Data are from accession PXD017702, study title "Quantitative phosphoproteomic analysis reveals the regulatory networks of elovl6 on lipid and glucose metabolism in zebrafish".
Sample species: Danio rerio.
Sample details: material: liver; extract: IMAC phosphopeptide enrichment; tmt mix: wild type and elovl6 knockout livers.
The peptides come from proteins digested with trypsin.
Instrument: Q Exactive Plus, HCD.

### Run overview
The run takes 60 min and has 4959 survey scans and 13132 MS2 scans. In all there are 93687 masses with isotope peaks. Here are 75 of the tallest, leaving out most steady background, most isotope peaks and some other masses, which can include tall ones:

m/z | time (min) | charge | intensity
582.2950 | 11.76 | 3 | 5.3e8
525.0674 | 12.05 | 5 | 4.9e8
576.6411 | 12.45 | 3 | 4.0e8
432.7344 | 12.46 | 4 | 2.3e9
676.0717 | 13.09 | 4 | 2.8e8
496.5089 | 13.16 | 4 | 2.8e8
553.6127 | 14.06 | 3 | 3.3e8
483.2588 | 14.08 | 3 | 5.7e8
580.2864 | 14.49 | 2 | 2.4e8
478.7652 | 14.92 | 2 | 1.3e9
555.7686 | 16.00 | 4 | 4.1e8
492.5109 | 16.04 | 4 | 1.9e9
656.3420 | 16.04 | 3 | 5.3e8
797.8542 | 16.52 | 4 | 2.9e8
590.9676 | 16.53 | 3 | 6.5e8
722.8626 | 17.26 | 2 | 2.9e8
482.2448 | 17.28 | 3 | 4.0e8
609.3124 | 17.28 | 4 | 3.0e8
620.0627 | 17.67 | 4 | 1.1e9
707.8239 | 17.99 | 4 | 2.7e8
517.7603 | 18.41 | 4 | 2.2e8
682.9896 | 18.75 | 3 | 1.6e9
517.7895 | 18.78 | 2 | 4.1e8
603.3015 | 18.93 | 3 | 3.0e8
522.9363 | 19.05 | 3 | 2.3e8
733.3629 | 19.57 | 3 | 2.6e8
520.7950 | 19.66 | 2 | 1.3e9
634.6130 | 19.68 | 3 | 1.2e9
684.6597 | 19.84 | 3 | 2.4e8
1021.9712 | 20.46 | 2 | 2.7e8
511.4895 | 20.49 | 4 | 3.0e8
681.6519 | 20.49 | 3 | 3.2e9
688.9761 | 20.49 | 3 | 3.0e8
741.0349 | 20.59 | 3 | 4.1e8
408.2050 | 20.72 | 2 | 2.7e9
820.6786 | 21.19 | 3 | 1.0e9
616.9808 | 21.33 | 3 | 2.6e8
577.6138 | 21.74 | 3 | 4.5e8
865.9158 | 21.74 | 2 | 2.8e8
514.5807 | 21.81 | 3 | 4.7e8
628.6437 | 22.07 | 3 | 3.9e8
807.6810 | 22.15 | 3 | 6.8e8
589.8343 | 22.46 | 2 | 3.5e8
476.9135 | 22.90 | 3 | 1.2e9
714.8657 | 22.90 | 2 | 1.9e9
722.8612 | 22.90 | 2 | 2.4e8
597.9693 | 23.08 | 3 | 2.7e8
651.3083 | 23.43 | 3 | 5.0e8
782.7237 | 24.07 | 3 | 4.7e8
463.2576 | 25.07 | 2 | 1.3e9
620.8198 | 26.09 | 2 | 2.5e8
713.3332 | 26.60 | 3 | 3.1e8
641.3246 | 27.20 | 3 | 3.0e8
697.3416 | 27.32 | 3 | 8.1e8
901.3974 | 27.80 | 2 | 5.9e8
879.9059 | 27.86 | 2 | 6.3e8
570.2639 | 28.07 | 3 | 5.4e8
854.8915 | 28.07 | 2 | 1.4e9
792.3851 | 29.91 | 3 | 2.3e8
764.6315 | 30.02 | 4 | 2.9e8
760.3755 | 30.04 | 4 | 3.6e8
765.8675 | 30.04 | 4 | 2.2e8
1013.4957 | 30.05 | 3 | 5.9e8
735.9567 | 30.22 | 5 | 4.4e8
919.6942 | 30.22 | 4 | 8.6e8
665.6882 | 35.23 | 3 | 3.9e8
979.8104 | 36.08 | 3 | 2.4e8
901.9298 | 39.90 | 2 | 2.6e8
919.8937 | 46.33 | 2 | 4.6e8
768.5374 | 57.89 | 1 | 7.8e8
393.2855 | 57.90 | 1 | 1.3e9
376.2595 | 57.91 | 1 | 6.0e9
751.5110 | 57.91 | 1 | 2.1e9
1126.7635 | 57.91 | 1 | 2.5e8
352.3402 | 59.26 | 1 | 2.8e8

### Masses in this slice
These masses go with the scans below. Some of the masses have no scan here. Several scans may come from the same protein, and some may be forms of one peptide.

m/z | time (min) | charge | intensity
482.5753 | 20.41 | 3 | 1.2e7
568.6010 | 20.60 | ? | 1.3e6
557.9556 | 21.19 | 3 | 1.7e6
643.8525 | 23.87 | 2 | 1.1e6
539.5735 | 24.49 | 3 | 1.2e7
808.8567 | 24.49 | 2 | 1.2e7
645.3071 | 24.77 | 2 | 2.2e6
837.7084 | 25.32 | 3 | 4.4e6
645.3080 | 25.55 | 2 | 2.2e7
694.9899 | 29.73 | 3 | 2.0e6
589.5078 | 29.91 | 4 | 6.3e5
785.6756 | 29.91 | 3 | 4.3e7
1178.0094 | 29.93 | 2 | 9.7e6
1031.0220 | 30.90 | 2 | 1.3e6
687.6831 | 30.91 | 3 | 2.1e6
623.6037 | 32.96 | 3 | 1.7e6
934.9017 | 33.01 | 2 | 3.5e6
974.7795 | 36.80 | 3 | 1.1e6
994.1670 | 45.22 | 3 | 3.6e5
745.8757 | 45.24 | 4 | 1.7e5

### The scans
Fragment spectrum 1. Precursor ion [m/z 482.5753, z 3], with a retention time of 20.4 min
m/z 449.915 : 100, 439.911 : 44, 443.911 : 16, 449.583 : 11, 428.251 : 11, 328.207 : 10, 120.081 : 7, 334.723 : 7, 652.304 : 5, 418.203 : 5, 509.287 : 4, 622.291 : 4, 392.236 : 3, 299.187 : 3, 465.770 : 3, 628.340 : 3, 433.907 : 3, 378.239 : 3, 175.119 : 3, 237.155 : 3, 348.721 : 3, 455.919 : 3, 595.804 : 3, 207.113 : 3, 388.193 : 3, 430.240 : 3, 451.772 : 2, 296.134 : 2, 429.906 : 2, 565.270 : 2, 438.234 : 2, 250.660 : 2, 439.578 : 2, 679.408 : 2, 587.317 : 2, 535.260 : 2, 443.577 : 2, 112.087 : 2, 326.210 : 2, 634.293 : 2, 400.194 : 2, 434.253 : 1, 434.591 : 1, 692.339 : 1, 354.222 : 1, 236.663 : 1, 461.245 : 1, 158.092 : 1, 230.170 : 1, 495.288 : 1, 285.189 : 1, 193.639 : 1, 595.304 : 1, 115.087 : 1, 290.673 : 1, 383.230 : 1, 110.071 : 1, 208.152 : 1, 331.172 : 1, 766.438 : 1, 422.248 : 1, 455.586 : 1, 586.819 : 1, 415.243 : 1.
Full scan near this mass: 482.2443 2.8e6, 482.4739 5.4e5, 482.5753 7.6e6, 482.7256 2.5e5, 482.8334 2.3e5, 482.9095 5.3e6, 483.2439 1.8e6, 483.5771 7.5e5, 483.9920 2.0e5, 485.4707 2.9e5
Fragment ions: 175.119 (y(1)), 193.639 (b(1)++), 250.660 (b(3)++), 299.187 (b(4)++), 348.721 (b(5)++), 392.236 (b(6)++), 465.770 (b(7)++), 509.287 (b(8)++), 158.092 (y(1)-NH3), 331.172 (y(3)-H3PO4), 418.203 (y(4)-H3PO4), 565.270 (y(5)-H3PO4), 652.304 (y(6)-H3PO4), 290.673 (b(4)-NH3++), 679.408 (b(5)-NH3), 766.438 (b(6)-NH3), 383.230 (b(6)-H2O++), 587.317 (b(10)-H3PO4++), 449.915 (precursor-H3PO4+++), 112.087 (Imm-R-NH3), 120.081 (Imm-F), 230.170 (tag ion)
Top hit: [TMT6plex]-RGGPVSFSSS[Phospho]R
Match confidence: 0.60
Alternatives: [TMT6plex]-RGGPVSFSS[Phospho]SR (prob. 0.35)
From: Myosin-10 isoform X1 (myh10, A0A8M3BA62)

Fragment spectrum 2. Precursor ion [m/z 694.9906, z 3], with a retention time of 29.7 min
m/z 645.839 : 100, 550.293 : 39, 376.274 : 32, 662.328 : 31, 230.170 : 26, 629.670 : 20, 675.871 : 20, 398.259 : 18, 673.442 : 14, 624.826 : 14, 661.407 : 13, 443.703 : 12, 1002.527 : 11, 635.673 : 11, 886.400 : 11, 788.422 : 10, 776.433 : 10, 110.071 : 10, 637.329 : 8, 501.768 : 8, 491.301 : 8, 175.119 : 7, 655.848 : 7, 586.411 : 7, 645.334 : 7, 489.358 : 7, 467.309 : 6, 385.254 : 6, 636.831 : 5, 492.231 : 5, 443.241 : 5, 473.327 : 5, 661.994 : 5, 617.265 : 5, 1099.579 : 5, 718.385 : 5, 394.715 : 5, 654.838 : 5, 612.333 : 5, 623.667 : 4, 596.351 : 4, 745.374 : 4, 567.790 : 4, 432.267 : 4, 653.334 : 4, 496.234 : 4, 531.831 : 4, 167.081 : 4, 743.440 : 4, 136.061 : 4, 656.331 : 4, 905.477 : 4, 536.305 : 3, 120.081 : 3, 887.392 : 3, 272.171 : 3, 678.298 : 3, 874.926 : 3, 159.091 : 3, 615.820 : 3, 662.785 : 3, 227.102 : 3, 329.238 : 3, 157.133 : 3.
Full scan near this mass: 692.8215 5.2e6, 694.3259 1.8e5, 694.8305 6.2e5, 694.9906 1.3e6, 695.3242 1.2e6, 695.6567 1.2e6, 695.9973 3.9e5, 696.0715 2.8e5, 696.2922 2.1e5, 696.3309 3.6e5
Fragment ions: no assignments
Top hit: not identified

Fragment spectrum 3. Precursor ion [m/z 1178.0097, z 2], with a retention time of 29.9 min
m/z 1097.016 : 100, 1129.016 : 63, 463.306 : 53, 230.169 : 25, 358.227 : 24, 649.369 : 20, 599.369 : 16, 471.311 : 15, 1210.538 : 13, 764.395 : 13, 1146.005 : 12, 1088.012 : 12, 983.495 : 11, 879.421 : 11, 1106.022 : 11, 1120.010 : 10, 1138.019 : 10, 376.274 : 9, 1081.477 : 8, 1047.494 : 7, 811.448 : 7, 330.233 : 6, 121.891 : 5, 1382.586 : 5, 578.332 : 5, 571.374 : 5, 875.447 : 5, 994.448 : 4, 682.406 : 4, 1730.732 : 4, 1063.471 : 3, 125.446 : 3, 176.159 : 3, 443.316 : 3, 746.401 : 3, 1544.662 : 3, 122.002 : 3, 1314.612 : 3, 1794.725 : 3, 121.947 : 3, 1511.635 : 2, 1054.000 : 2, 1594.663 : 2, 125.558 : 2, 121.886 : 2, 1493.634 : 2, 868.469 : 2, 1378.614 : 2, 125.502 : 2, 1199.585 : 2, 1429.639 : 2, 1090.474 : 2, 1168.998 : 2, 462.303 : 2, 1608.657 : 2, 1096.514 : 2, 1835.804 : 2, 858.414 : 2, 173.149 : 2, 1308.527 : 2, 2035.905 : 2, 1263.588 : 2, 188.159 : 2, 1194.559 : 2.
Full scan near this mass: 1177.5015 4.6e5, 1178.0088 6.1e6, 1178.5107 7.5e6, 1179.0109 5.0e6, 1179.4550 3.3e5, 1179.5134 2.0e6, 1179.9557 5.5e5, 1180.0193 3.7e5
Fragment ions: 376.274 (y(1)), 463.306 (y(2)), 578.332 (y(3)), 649.369 (y(4)), 764.395 (y(5)), 879.421 (y(6)), 994.448 (y(7)), 358.227 (b(1)), 471.311 (b(2)), 599.369 (b(3)), 746.401 (b(4)), 875.447 (b(5)), 1047.494 (b(7)), 1194.559 (b(8)), 1063.471 (y(8)-H3PO4), 1210.538 (y(9)-H3PO4), 1382.586 (y(11)-H3PO4), 1511.635 (y(12)-H3PO4), 682.406 (b(4)-CH4SO), 811.448 (b(5)-CH4SO), 858.414 (b(5)-NH3), 868.469 (b(6)-CH4SO), 983.495 (b(7)-CH4SO), 1263.588 (b(9)-H3PO4), 1378.614 (b(10)-H3PO4), 1493.634 (b(11)-H3PO4), 1608.657 (b(12)-H3PO4), 1794.725 (b(14)-H3PO4), 330.233 (a(1)), 443.316 (a(2)), 571.374 (a(3)), 1129.016 (precursor-H3PO4++), 1146.005 (precursor-CH4SO++), 1168.998 (precursor-H2O++), 230.169 (tag ion)
Top hit: [TMT6plex]-QLQM[Oxidation]EGDFS[Phospho]DDDADSK[TMT6plex]
Match confidence: 0.99
From: Myosin-10 isoform X1 (myh10, A0A8M3BA62)

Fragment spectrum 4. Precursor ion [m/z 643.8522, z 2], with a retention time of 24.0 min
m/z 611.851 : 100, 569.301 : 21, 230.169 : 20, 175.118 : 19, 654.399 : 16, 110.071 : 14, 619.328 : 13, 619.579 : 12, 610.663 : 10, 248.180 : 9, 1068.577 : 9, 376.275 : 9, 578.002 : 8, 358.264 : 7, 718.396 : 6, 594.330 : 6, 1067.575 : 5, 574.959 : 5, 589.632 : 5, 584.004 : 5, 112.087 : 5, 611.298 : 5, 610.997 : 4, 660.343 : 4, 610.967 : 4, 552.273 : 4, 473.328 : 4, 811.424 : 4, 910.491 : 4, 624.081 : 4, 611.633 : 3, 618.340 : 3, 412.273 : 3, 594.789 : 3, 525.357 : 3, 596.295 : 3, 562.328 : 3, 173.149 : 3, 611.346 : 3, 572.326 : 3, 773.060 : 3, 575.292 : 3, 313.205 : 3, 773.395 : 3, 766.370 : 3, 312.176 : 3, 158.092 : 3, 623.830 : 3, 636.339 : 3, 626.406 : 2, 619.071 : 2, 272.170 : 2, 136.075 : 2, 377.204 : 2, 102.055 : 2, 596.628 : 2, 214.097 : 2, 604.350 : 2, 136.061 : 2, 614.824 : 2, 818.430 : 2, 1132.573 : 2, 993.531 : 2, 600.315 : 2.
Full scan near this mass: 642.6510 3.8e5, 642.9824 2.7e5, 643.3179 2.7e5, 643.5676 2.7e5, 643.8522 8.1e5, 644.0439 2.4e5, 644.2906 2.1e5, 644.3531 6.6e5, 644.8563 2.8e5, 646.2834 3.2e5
Fragment ions: 175.118 (y(1)), 569.301 (y(5)), 811.424 (y(7)), 910.491 (y(8)), 377.204 (b(1)), 718.396 (b(4)), 158.092 (y(1)-NH3), 552.273 (y(5)-NH3), 412.273 (b(2)-CH4SO), 525.357 (b(3)-CH4SO), 654.399 (b(4)-CH4SO), 611.851 (precursor-CH4SO++), 102.055 (Imm-E), 112.087 (Imm-R-NH3), 230.169 (tag ion)
Top hit: [TMT6plex]-M[Oxidation]VIEPPAER
Match confidence: 0.90
From: Protein LTV1 homolog (ltv1, Q5U3J8)

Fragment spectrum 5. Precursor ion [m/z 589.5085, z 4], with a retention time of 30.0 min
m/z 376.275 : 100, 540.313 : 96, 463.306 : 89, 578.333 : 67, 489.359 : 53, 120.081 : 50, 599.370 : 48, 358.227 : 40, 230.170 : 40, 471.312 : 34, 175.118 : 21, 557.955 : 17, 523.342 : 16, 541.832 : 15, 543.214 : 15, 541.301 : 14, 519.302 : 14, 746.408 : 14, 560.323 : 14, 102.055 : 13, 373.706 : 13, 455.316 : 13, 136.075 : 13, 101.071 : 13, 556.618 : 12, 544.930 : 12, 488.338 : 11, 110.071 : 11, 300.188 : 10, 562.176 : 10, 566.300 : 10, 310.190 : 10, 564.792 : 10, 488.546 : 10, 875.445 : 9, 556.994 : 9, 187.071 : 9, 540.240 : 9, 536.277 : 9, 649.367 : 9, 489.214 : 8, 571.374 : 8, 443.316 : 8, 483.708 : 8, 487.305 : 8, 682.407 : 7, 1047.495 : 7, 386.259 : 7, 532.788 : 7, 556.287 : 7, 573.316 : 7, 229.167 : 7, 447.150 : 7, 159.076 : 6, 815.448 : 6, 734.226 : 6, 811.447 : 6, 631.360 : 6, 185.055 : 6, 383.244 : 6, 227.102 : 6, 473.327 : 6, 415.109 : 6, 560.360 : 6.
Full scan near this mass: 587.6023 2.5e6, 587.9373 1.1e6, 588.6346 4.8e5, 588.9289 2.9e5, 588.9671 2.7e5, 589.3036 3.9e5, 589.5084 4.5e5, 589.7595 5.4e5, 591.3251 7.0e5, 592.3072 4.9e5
The same neutral mass as scan 3, in a different charge state and at about the same time. Recurring here: that scan's b(3), b(4), b(5), b(7), y(1), y(2), y(3) and y(4).
Fragment ions: 376.275 (y(1)), 463.306 (y(2)), 578.333 (y(3)), 649.367 (y(4)), 358.227 (b(1)), 471.312 (b(2)), 599.370 (b(3)), 746.408 (b(4)), 875.445 (b(5)), 1047.495 (b(7)), 560.323 (y(3)-H2O), 631.360 (y(4)-H2O), 489.214 (y(7)-NH3++), 682.407 (b(4)-CH4SO), 811.447 (b(5)-CH4SO), 443.316 (a(2)), 571.374 (a(3)), 159.076 (int(EG-CO)), 187.071 (int(EG)), 101.071 (Imm-Q), 102.055 (Imm-E), 120.081 (Imm-F), 230.170 (tag ion)
Top hit: [TMT6plex]-QLQM[Oxidation]EGDFS[Phospho]DDDADSK[TMT6plex]
Match confidence: 0.99
From: Myosin-10 isoform X1 (myh10, A0A8M3BA62)

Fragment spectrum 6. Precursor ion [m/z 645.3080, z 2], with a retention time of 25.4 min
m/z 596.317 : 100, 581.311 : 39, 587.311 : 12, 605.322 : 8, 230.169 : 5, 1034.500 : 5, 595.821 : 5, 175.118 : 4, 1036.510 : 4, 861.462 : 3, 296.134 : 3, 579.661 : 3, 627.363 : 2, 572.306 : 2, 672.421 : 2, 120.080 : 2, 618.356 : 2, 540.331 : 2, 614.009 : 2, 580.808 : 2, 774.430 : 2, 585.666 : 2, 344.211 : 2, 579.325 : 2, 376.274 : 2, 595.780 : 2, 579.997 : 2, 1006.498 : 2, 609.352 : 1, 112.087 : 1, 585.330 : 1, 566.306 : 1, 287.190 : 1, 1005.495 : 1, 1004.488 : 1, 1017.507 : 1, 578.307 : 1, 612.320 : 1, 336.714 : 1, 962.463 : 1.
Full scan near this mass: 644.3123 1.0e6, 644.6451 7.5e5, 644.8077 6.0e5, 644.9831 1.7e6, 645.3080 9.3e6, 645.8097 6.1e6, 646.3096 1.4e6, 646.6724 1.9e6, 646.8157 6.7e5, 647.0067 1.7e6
Fragment ions: 175.118 (y(1)), 287.190 (b(1)), 344.211 (b(2)), 540.331 (b(4)), 627.363 (b(5)), 774.430 (b(6)), 861.462 (b(7)), 609.352 (b(5)-H2O), 1017.507 (b(9)-H3PO4), 596.317 (precursor-H3PO4++), 112.087 (Imm-R-NH3), 120.080 (Imm-F), 230.169 (tag ion)
Top hit: [TMT6plex]-GGPVSFSSS[Phospho]R
Match confidence: 0.50
Alternatives: [TMT6plex]-GGPVSFSS[Phospho]SR (prob. 0.45)
From: Myosin-10 isoform X1 (myh10, A0A8M3BA62)

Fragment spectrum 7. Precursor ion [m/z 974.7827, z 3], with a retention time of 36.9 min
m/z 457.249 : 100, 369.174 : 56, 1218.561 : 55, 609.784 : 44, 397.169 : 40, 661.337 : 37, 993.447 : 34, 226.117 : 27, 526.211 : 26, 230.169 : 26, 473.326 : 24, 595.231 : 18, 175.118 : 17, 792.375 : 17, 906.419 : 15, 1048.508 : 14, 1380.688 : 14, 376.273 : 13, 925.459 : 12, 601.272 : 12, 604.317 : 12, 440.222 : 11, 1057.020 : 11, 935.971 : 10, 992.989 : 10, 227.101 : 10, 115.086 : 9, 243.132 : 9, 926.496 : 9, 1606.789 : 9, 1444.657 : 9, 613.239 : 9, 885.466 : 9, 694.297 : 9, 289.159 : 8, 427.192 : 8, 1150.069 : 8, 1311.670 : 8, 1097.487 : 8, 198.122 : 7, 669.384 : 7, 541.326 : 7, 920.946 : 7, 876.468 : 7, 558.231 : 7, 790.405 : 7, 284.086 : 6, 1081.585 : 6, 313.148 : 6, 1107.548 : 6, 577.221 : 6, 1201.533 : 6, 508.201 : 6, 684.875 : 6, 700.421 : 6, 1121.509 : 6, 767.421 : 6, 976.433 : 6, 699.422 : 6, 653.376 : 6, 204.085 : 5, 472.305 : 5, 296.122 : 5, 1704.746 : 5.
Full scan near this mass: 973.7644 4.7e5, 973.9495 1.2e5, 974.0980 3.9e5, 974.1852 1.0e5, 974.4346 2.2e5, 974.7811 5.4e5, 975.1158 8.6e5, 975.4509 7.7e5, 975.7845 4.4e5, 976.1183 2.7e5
Fragment ions: no assignments
Top hit: no peptide assigned

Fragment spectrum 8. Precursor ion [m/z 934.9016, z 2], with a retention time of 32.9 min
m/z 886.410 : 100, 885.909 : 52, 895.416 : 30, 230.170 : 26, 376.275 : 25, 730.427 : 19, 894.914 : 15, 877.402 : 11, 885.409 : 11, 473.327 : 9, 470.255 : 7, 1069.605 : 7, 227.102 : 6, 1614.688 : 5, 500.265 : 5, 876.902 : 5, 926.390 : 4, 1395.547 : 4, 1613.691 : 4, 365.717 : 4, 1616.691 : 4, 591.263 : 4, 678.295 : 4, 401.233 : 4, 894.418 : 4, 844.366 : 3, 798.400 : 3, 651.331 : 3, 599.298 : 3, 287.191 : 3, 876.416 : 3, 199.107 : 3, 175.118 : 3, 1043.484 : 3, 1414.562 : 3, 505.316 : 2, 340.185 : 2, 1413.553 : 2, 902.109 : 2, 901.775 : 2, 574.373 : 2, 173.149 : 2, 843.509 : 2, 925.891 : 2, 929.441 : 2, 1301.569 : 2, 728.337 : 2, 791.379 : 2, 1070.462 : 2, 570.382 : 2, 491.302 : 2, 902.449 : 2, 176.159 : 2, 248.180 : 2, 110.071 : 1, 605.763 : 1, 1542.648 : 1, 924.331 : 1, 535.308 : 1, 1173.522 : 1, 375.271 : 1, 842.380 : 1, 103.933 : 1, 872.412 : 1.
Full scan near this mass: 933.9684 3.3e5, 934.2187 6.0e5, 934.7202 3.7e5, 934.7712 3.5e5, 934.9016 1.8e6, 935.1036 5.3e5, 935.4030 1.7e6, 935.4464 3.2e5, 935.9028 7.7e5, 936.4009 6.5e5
Fragment ions: 376.275 (y(1)), 491.302 (y(2)), 651.331 (y(3)), 798.400 (y(4)), 929.441 (y(5)), 1043.484 (y(6)), 1301.569 (y(8)), 287.191 (b(1)), 401.233 (b(2)), 470.255 (b(3)-H3PO4), 599.298 (b(4)-H3PO4), 728.337 (b(5)-H3PO4), 842.380 (b(6)-H3PO4), 1395.547 (b(10)-H3PO4), 885.909 (precursor-H3PO4++), 925.891 (precursor-H2O++), 926.390 (precursor-NH3++), 230.170 (tag ion), 886.410 (precursor-H3PO4++ isotope)
Top hit: [TMT6plex]-GNS[Phospho]EENMFC[Carbamidomethyl]DK[TMT6plex]
Match confidence: 0.99
From: Rho guanine nucleotide exchange factor 17 isoform X1 (arhgef17, A0AC58HW97)

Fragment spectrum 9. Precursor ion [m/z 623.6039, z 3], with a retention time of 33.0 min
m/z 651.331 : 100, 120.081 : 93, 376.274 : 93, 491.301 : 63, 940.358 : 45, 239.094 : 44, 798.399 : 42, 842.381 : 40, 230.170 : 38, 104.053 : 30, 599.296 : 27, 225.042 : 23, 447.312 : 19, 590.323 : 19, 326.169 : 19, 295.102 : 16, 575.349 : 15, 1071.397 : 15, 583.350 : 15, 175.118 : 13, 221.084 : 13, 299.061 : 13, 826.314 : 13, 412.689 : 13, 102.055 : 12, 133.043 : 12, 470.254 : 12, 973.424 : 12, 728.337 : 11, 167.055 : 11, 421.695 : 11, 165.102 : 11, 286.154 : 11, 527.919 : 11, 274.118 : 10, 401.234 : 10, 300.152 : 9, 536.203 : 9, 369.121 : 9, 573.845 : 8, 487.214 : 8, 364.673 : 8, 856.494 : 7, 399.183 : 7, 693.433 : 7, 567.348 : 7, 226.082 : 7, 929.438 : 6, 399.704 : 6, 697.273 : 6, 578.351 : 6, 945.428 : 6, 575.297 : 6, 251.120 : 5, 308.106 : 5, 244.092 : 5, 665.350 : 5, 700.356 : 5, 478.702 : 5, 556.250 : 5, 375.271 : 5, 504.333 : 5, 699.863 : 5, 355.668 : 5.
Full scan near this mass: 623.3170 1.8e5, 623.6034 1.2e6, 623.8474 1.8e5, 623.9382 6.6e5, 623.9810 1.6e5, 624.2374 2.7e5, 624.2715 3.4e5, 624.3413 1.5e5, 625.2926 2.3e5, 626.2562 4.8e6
Same neutral mass as scan 8, in a different charge state and at about the same time. Recurring here: that scan's b(2), y(1), y(2), y(3), y(4) and y(5).
Fragment ions: 376.274 (y(1)), 491.301 (y(2)), 651.331 (y(3)), 326.169 (y(3)++), 798.399 (y(4)), 399.704 (y(4)++), 929.438 (y(5)), 401.234 (b(2)), 697.273 (b(4)), 826.314 (b(5)), 940.358 (b(6)), 1071.397 (b(7)), 470.254 (b(3)-H3PO4), 599.296 (b(4)-H3PO4), 728.337 (b(5)-H3PO4), 842.381 (b(6)-H3PO4), 973.424 (b(7)-H3PO4), 226.082 (int(EN-H2O)), 244.092 (int(EN)), 308.106 (int(FC[Carbamidomethyl])), 102.055 (Imm-E), 104.053 (Imm-M), 120.081 (Imm-F), 133.043 (Imm-C(cam)), 230.170 (tag ion)
Top hit: [TMT6plex]-GNS[Phospho]EENMFC[Carbamidomethyl]DK[TMT6plex]
Match confidence: 0.99
From: Rho guanine nucleotide exchange factor 17 isoform X1 (arhgef17, A0AC58HW97)

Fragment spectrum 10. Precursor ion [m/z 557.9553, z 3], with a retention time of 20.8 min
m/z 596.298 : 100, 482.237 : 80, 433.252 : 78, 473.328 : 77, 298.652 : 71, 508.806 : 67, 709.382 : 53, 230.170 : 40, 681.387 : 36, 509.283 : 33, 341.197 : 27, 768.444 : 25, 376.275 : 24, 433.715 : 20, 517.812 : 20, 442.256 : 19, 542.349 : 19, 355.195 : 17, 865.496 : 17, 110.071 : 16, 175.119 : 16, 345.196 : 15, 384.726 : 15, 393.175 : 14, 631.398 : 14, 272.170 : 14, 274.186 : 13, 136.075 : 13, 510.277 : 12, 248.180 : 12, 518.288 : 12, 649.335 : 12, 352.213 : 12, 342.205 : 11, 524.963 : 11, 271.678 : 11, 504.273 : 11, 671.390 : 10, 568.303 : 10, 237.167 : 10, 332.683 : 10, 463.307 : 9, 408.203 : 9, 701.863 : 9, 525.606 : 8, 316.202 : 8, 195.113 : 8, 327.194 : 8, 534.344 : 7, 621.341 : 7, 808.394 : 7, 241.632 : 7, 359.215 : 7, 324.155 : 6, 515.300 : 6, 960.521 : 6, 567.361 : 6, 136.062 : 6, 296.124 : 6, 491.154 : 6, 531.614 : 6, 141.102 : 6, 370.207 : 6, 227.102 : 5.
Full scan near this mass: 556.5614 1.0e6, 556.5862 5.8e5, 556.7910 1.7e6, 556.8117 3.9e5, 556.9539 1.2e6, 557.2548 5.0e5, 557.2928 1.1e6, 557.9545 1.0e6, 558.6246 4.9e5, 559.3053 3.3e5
Fragment ions: 376.275 (y(1)), 473.328 (y(2)), 237.167 (y(2)++), 433.715 (y(5)++), 482.237 (y(6)++), 345.196 (b(1)), 241.632 (b(2)++), 596.298 (b(3)), 298.652 (b(3)++), 709.382 (b(4)), 355.195 (b(4)++), 542.349 (y(3)-H3PO4), 271.678 (y(3)-H3PO4++), 671.390 (y(4)-H3PO4), 768.444 (y(5)-H3PO4), 384.726 (y(5)-H3PO4++), 865.496 (y(6)-H3PO4), 433.252 (y(6)-H3PO4++), 568.303 (a(3)), 681.387 (a(4)), 195.113 (int(PP)), 227.102 (int(PE)), 324.155 (int(PPE)), 491.154 (int(PPES[Phospho])), 110.071 (Imm-H), 230.170 (tag ion)
Top hit: [TMT6plex]-DHNIPPES[Phospho]PK[TMT6plex]
Match confidence: 0.99
From: Myosin-10 isoform X1 (myh10, A0A8M3BA62)

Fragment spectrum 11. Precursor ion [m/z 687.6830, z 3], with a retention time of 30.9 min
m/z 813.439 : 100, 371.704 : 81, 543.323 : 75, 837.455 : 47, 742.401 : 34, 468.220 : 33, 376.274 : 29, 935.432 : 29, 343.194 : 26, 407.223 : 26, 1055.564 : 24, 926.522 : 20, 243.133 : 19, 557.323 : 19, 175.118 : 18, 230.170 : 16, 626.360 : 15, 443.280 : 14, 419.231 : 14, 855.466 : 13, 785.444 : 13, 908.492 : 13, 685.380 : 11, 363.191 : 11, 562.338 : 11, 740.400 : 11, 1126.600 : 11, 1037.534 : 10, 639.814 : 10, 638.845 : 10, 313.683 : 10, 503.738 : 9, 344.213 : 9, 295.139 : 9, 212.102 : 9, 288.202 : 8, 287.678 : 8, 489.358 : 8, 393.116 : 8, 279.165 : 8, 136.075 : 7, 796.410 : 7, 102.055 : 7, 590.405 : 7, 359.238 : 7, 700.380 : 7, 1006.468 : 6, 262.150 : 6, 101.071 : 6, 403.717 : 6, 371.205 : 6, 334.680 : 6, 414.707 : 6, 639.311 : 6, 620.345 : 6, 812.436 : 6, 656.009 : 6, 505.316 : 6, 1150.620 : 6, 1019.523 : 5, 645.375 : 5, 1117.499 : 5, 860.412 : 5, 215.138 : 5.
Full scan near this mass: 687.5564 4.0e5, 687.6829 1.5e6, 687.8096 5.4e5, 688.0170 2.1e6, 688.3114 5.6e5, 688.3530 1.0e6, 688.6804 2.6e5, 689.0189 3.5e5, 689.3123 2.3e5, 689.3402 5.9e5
Fragment ions: 175.118 (y(1)), 288.202 (y(2)), 359.238 (y(3)), 543.323 (y(5)), 935.432 (y(8)), 468.220 (y(8)++), 1006.468 (y(9)), 503.738 (y(9)++), 344.213 (b(1)), 443.280 (b(2)), 557.323 (b(3)), 685.380 (b(4)), 742.401 (b(5)), 813.439 (b(6)), 926.522 (b(7)), 1055.564 (b(8)), 1126.600 (b(9)), 626.360 (y(6)-H3PO4), 313.683 (y(6)-H3PO4++), 740.400 (y(7)-H3PO4), 837.455 (y(8)-H3PO4), 419.231 (y(8)-H3PO4++), 908.492 (y(9)-H3PO4), 1037.534 (y(10)-H3PO4), 1117.499 (y(10)-H2O), 1150.620 (y(11)-H3PO4), 796.410 (b(6)-NH3), 785.444 (a(6)), 212.102 (int(PN)), 215.138 (int(LE-CO)), 243.133 (int(LE)), 393.116 (int(PNT[Phospho])), 101.071 (Imm-Q), 102.055 (Imm-E), 230.170 (tag ion)
Top hit: [TMT6plex]-NVNQGALEAPNT[Phospho]PSAIR
Match confidence: 0.98
From: Rho guanine nucleotide exchange factor 17 isoform X1 (arhgef17, A0AC58HW97)

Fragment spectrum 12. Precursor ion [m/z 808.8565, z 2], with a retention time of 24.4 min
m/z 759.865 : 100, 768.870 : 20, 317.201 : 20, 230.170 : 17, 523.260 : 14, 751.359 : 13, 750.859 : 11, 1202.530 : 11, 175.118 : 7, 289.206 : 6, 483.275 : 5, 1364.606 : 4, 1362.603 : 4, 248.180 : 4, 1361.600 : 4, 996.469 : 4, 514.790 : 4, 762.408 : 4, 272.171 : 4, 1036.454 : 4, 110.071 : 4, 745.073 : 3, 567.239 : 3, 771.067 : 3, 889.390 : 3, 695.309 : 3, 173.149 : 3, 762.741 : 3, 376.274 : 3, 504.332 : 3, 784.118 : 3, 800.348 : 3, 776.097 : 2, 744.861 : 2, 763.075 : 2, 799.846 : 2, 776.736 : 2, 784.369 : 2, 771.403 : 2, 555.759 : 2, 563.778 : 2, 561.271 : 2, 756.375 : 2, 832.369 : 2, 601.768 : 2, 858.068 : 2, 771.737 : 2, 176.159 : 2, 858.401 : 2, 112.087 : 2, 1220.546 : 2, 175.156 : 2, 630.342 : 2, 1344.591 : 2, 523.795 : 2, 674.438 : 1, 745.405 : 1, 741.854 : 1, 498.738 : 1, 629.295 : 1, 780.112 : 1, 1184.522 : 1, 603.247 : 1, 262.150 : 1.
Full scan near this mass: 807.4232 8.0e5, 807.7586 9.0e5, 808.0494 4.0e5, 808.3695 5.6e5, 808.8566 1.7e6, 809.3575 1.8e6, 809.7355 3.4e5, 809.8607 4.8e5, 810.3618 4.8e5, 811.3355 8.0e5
Fragment ions: 175.118 (y(1)), 262.150 (y(2)), 523.260 (y(4)), 695.309 (y(6)), 832.369 (y(7)), 889.390 (y(8)), 1036.454 (y(9)), 317.201 (b(1)), 1202.530 (y(11)-H3PO4), 601.768 (y(11)-H3PO4++), 483.275 (b(3)-H3PO4), 630.342 (b(4)-H3PO4), 996.469 (b(8)-H3PO4), 498.738 (b(8)-H3PO4++), 555.759 (b(9)-H3PO4++), 629.295 (b(10)-H3PO4++), 289.206 (a(1)), 759.865 (precursor-H3PO4++), 799.846 (precursor-H2O++), 800.348 (precursor-NH3++), 110.071 (Imm-H), 112.087 (Imm-R-NH3), 230.170 (tag ion)
Top hit: [TMT6plex]-SPS[Phospho]FGHGDNFSR
Match confidence: 0.95
From: Rho guanine nucleotide exchange factor 17 isoform X1 (arhgef17, A0AC58HW97)

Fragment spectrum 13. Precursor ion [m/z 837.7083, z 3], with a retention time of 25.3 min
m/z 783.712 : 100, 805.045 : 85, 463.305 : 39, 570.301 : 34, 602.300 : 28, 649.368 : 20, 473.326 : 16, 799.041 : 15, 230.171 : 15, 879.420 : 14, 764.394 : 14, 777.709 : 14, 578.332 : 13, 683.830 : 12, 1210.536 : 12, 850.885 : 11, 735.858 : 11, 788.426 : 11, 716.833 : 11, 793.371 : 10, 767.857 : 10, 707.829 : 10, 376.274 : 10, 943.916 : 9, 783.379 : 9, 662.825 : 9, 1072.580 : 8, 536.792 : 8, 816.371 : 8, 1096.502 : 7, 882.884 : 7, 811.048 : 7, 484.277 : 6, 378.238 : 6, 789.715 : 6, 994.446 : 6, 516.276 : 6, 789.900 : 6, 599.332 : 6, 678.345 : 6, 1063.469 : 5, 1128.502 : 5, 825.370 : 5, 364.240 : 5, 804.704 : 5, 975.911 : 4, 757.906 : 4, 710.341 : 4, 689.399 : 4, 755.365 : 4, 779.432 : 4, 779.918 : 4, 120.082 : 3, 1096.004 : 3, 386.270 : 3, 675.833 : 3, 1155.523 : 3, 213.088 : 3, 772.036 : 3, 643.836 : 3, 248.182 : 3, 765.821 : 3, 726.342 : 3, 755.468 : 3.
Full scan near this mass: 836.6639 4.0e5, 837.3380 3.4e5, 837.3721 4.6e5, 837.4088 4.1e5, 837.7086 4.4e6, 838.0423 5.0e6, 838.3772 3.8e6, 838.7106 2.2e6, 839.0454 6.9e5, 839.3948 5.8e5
Against scan 5, the neutral mass is about 156.10 Da heavier. Recurring here: that scan's y(1), y(2), y(3) and y(4). Shifted by that mass: that scan's b(3) to 755.468 (b(4) here).
Fragment ions: 376.274 (y(1)), 463.305 (y(2)), 578.332 (y(3)), 649.368 (y(4)), 764.394 (y(5)), 879.420 (y(6)), 994.446 (y(7)), 386.270 (b(1)), 755.468 (b(4)), 378.238 (b(4)++), 516.276 (b(6)++), 602.300 (b(8)++), 675.833 (b(9)++), 1063.469 (y(8)-H3PO4), 1210.536 (y(9)-H3PO4), 710.341 (b(10)-H3PO4++), 767.857 (b(11)-H3PO4++), 825.370 (b(12)-H3PO4++), 882.884 (b(13)-H3PO4++), 975.911 (b(15)-H3PO4++), 805.045 (precursor-H3PO4+++), 816.371 (precursor-CH4SO+++), 120.082 (Imm-F)
Top hit: [TMT6plex]-RQLQM[Oxidation]EGDFS[Phospho]DDDADSK[TMT6plex]
Match confidence: 0.99
From: Myosin-10 isoform X1 (myh10, A0A8M3BA62)

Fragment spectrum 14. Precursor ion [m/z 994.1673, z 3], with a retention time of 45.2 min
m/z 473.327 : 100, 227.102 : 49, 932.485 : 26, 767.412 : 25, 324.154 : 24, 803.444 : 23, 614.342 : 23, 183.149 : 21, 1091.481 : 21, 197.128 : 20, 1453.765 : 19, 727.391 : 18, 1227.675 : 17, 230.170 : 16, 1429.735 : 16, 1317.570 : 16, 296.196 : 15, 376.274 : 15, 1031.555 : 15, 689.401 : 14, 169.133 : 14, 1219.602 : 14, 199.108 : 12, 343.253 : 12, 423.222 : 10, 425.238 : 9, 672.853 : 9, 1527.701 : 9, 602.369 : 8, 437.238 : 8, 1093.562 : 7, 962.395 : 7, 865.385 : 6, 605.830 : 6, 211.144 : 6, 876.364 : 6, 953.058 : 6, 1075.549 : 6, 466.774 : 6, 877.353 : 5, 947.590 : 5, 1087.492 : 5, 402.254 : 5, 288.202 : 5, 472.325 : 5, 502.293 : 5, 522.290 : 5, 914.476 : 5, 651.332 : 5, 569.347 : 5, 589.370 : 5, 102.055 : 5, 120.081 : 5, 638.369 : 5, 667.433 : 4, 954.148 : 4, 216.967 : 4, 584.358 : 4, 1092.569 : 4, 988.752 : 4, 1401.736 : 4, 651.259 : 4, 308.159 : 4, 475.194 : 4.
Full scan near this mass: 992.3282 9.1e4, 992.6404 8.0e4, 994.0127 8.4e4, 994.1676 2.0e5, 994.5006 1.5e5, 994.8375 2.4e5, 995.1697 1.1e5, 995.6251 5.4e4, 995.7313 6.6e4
Fragment ions: 376.274 (y(1)), 473.327 (y(2)), 602.369 (y(3)), 689.401 (y(4)), 803.444 (y(5)), 932.485 (y(6)), 1031.555 (y(7)), 1227.675 (y(9)), 614.342 (y(9)++), 1453.765 (y(11)), 727.391 (y(11)++), 343.253 (b(1)), 569.347 (b(3)), 865.385 (b(5)), 1091.481 (b(7)), 1317.570 (b(9)), 1527.701 (b(11)), 584.358 (y(3)-H2O), 914.476 (y(6)-H2O), 605.830 (y(9)-NH3++), 638.369 (b(4)-H3PO4), 767.412 (b(5)-H3PO4), 1219.602 (b(9)-H3PO4), 1429.735 (b(11)-H3PO4), 169.133 (int(PV-CO)), 183.149 (int(PI-CO)), 197.128 (int(PV)), 199.108 (int(PE-CO)), 211.144 (int(PI)), 227.102 (int(PE)), 296.196 (int(PVV)), 324.154 (int(PEP)), 423.222 (int(PEPV)), 425.238 (int(EPVV)), 437.238 (int(PEPI)), 522.290 (int(PEPVV)), 651.332 (int(PEPVVE)), 102.055 (Imm-E), 230.170 (tag ion)
Top hit: [TMT6plex]-LPES[Phospho]EPEPEPIPEPVVENSEPK[TMT6plex]
Match confidence: 0.99
From: Ribosome-binding protein 1b (rrbp1b, Q1LXR3)

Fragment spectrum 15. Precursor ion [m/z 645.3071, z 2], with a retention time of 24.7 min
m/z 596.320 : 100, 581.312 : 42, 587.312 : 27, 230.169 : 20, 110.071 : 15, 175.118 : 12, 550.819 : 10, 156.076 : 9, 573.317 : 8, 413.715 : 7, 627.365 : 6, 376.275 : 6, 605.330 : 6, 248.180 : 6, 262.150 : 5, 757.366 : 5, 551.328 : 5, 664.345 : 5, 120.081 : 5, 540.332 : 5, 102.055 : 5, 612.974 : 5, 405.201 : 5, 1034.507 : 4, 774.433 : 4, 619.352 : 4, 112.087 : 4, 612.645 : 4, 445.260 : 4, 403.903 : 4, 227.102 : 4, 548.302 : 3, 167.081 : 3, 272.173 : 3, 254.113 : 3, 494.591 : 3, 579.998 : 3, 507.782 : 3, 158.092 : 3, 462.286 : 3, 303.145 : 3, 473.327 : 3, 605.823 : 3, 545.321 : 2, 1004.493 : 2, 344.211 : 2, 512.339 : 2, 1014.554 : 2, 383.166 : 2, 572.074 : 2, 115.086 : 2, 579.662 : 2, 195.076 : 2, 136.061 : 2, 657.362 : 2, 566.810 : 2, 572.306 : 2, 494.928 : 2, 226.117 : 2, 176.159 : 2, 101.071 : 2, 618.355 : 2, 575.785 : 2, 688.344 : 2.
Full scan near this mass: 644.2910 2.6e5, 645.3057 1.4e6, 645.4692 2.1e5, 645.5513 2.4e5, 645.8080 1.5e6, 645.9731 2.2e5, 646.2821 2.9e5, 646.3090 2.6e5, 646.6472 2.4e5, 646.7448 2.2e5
Fragment ions: 175.118 (y(1)), 262.150 (y(2)), 344.211 (b(2)), 540.332 (b(4)), 627.365 (b(5)), 774.433 (b(6)), 158.092 (y(1)-NH3), 512.339 (a(4)), 596.320 (precursor-H3PO4++), 112.087 (Imm-R-NH3), 120.081 (Imm-F), 230.169 (tag ion)
Top hit: [TMT6plex]-GGPVSFSS[Phospho]SR
Match confidence: 0.65
Alternatives: [TMT6plex]-GGPVSFS[Phospho]SSR (prob. 0.30); [TMT6plex]-GGPVSFSSS[Phospho]R (prob. 0.05)
From: Myosin-10 isoform X1 (myh10, A0A8M3BA62)

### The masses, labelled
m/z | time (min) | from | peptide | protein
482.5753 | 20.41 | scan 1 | [TMT6plex]-RGGPVSFSSS[Phospho]R (site uncertain) | myh10
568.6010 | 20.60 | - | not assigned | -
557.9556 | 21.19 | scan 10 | [TMT6plex]-DHNIPPES[Phospho]PK[TMT6plex] | myh10
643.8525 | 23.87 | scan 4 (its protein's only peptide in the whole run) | [TMT6plex]-M[Oxidation]VIEPPAER | ltv1 (rests on one peptide)
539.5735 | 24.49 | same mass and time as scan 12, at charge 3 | [TMT6plex]-SPS[Phospho]FGHGDNFSR | arhgef17
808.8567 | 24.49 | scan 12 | [TMT6plex]-SPS[Phospho]FGHGDNFSR | arhgef17
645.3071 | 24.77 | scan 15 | [TMT6plex]-GGPVSFSS[Phospho]SR (site uncertain) | myh10
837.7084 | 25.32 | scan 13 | [TMT6plex]-RQLQM[Oxidation]EGDFS[Phospho]DDDADSK[TMT6plex] | myh10
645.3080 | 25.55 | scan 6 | [TMT6plex]-GGPVSFSSS[Phospho]R (site uncertain) | myh10
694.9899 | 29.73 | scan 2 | not assigned | -
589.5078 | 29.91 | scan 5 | [TMT6plex]-QLQM[Oxidation]EGDFS[Phospho]DDDADSK[TMT6plex] | myh10
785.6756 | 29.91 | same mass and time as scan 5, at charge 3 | [TMT6plex]-QLQM[Oxidation]EGDFS[Phospho]DDDADSK[TMT6plex] | myh10
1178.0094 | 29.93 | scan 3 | [TMT6plex]-QLQM[Oxidation]EGDFS[Phospho]DDDADSK[TMT6plex] | myh10
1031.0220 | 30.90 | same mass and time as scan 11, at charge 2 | [TMT6plex]-NVNQGALEAPNT[Phospho]PSAIR | arhgef17
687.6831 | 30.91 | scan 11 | [TMT6plex]-NVNQGALEAPNT[Phospho]PSAIR | arhgef17
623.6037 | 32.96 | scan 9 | [TMT6plex]-GNS[Phospho]EENMFC[Carbamidomethyl]DK[TMT6plex] | arhgef17
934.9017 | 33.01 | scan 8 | [TMT6plex]-GNS[Phospho]EENMFC[Carbamidomethyl]DK[TMT6plex] | arhgef17
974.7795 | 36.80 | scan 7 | not assigned | -
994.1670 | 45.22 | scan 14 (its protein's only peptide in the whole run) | [TMT6plex]-LPES[Phospho]EPEPEPIPEPVVENSEPK[TMT6plex] | rrbp1b (rests on one peptide)
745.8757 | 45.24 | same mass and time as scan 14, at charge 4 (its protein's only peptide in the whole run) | [TMT6plex]-LPES[Phospho]EPEPEPIPEPVVENSEPK[TMT6plex] | rrbp1b (rests on one peptide)

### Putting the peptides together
- Scans 1, 3, 5, 6, 10, 13 and 15: 5 peptides of Myosin-10 isoform X1 (myh10, A0A8M3BA62). These scans cover residues 210-219, 1971-1981 and 1985-2001 of its 2014 residues.
- Scans 8, 9, 11 and 12: 3 peptides of Rho guanine nucleotide exchange factor 17 isoform X1 (arhgef17, A0AC58HW97). These scans cover residues 552-563, 820-830 and 917-933 of its 2329 residues.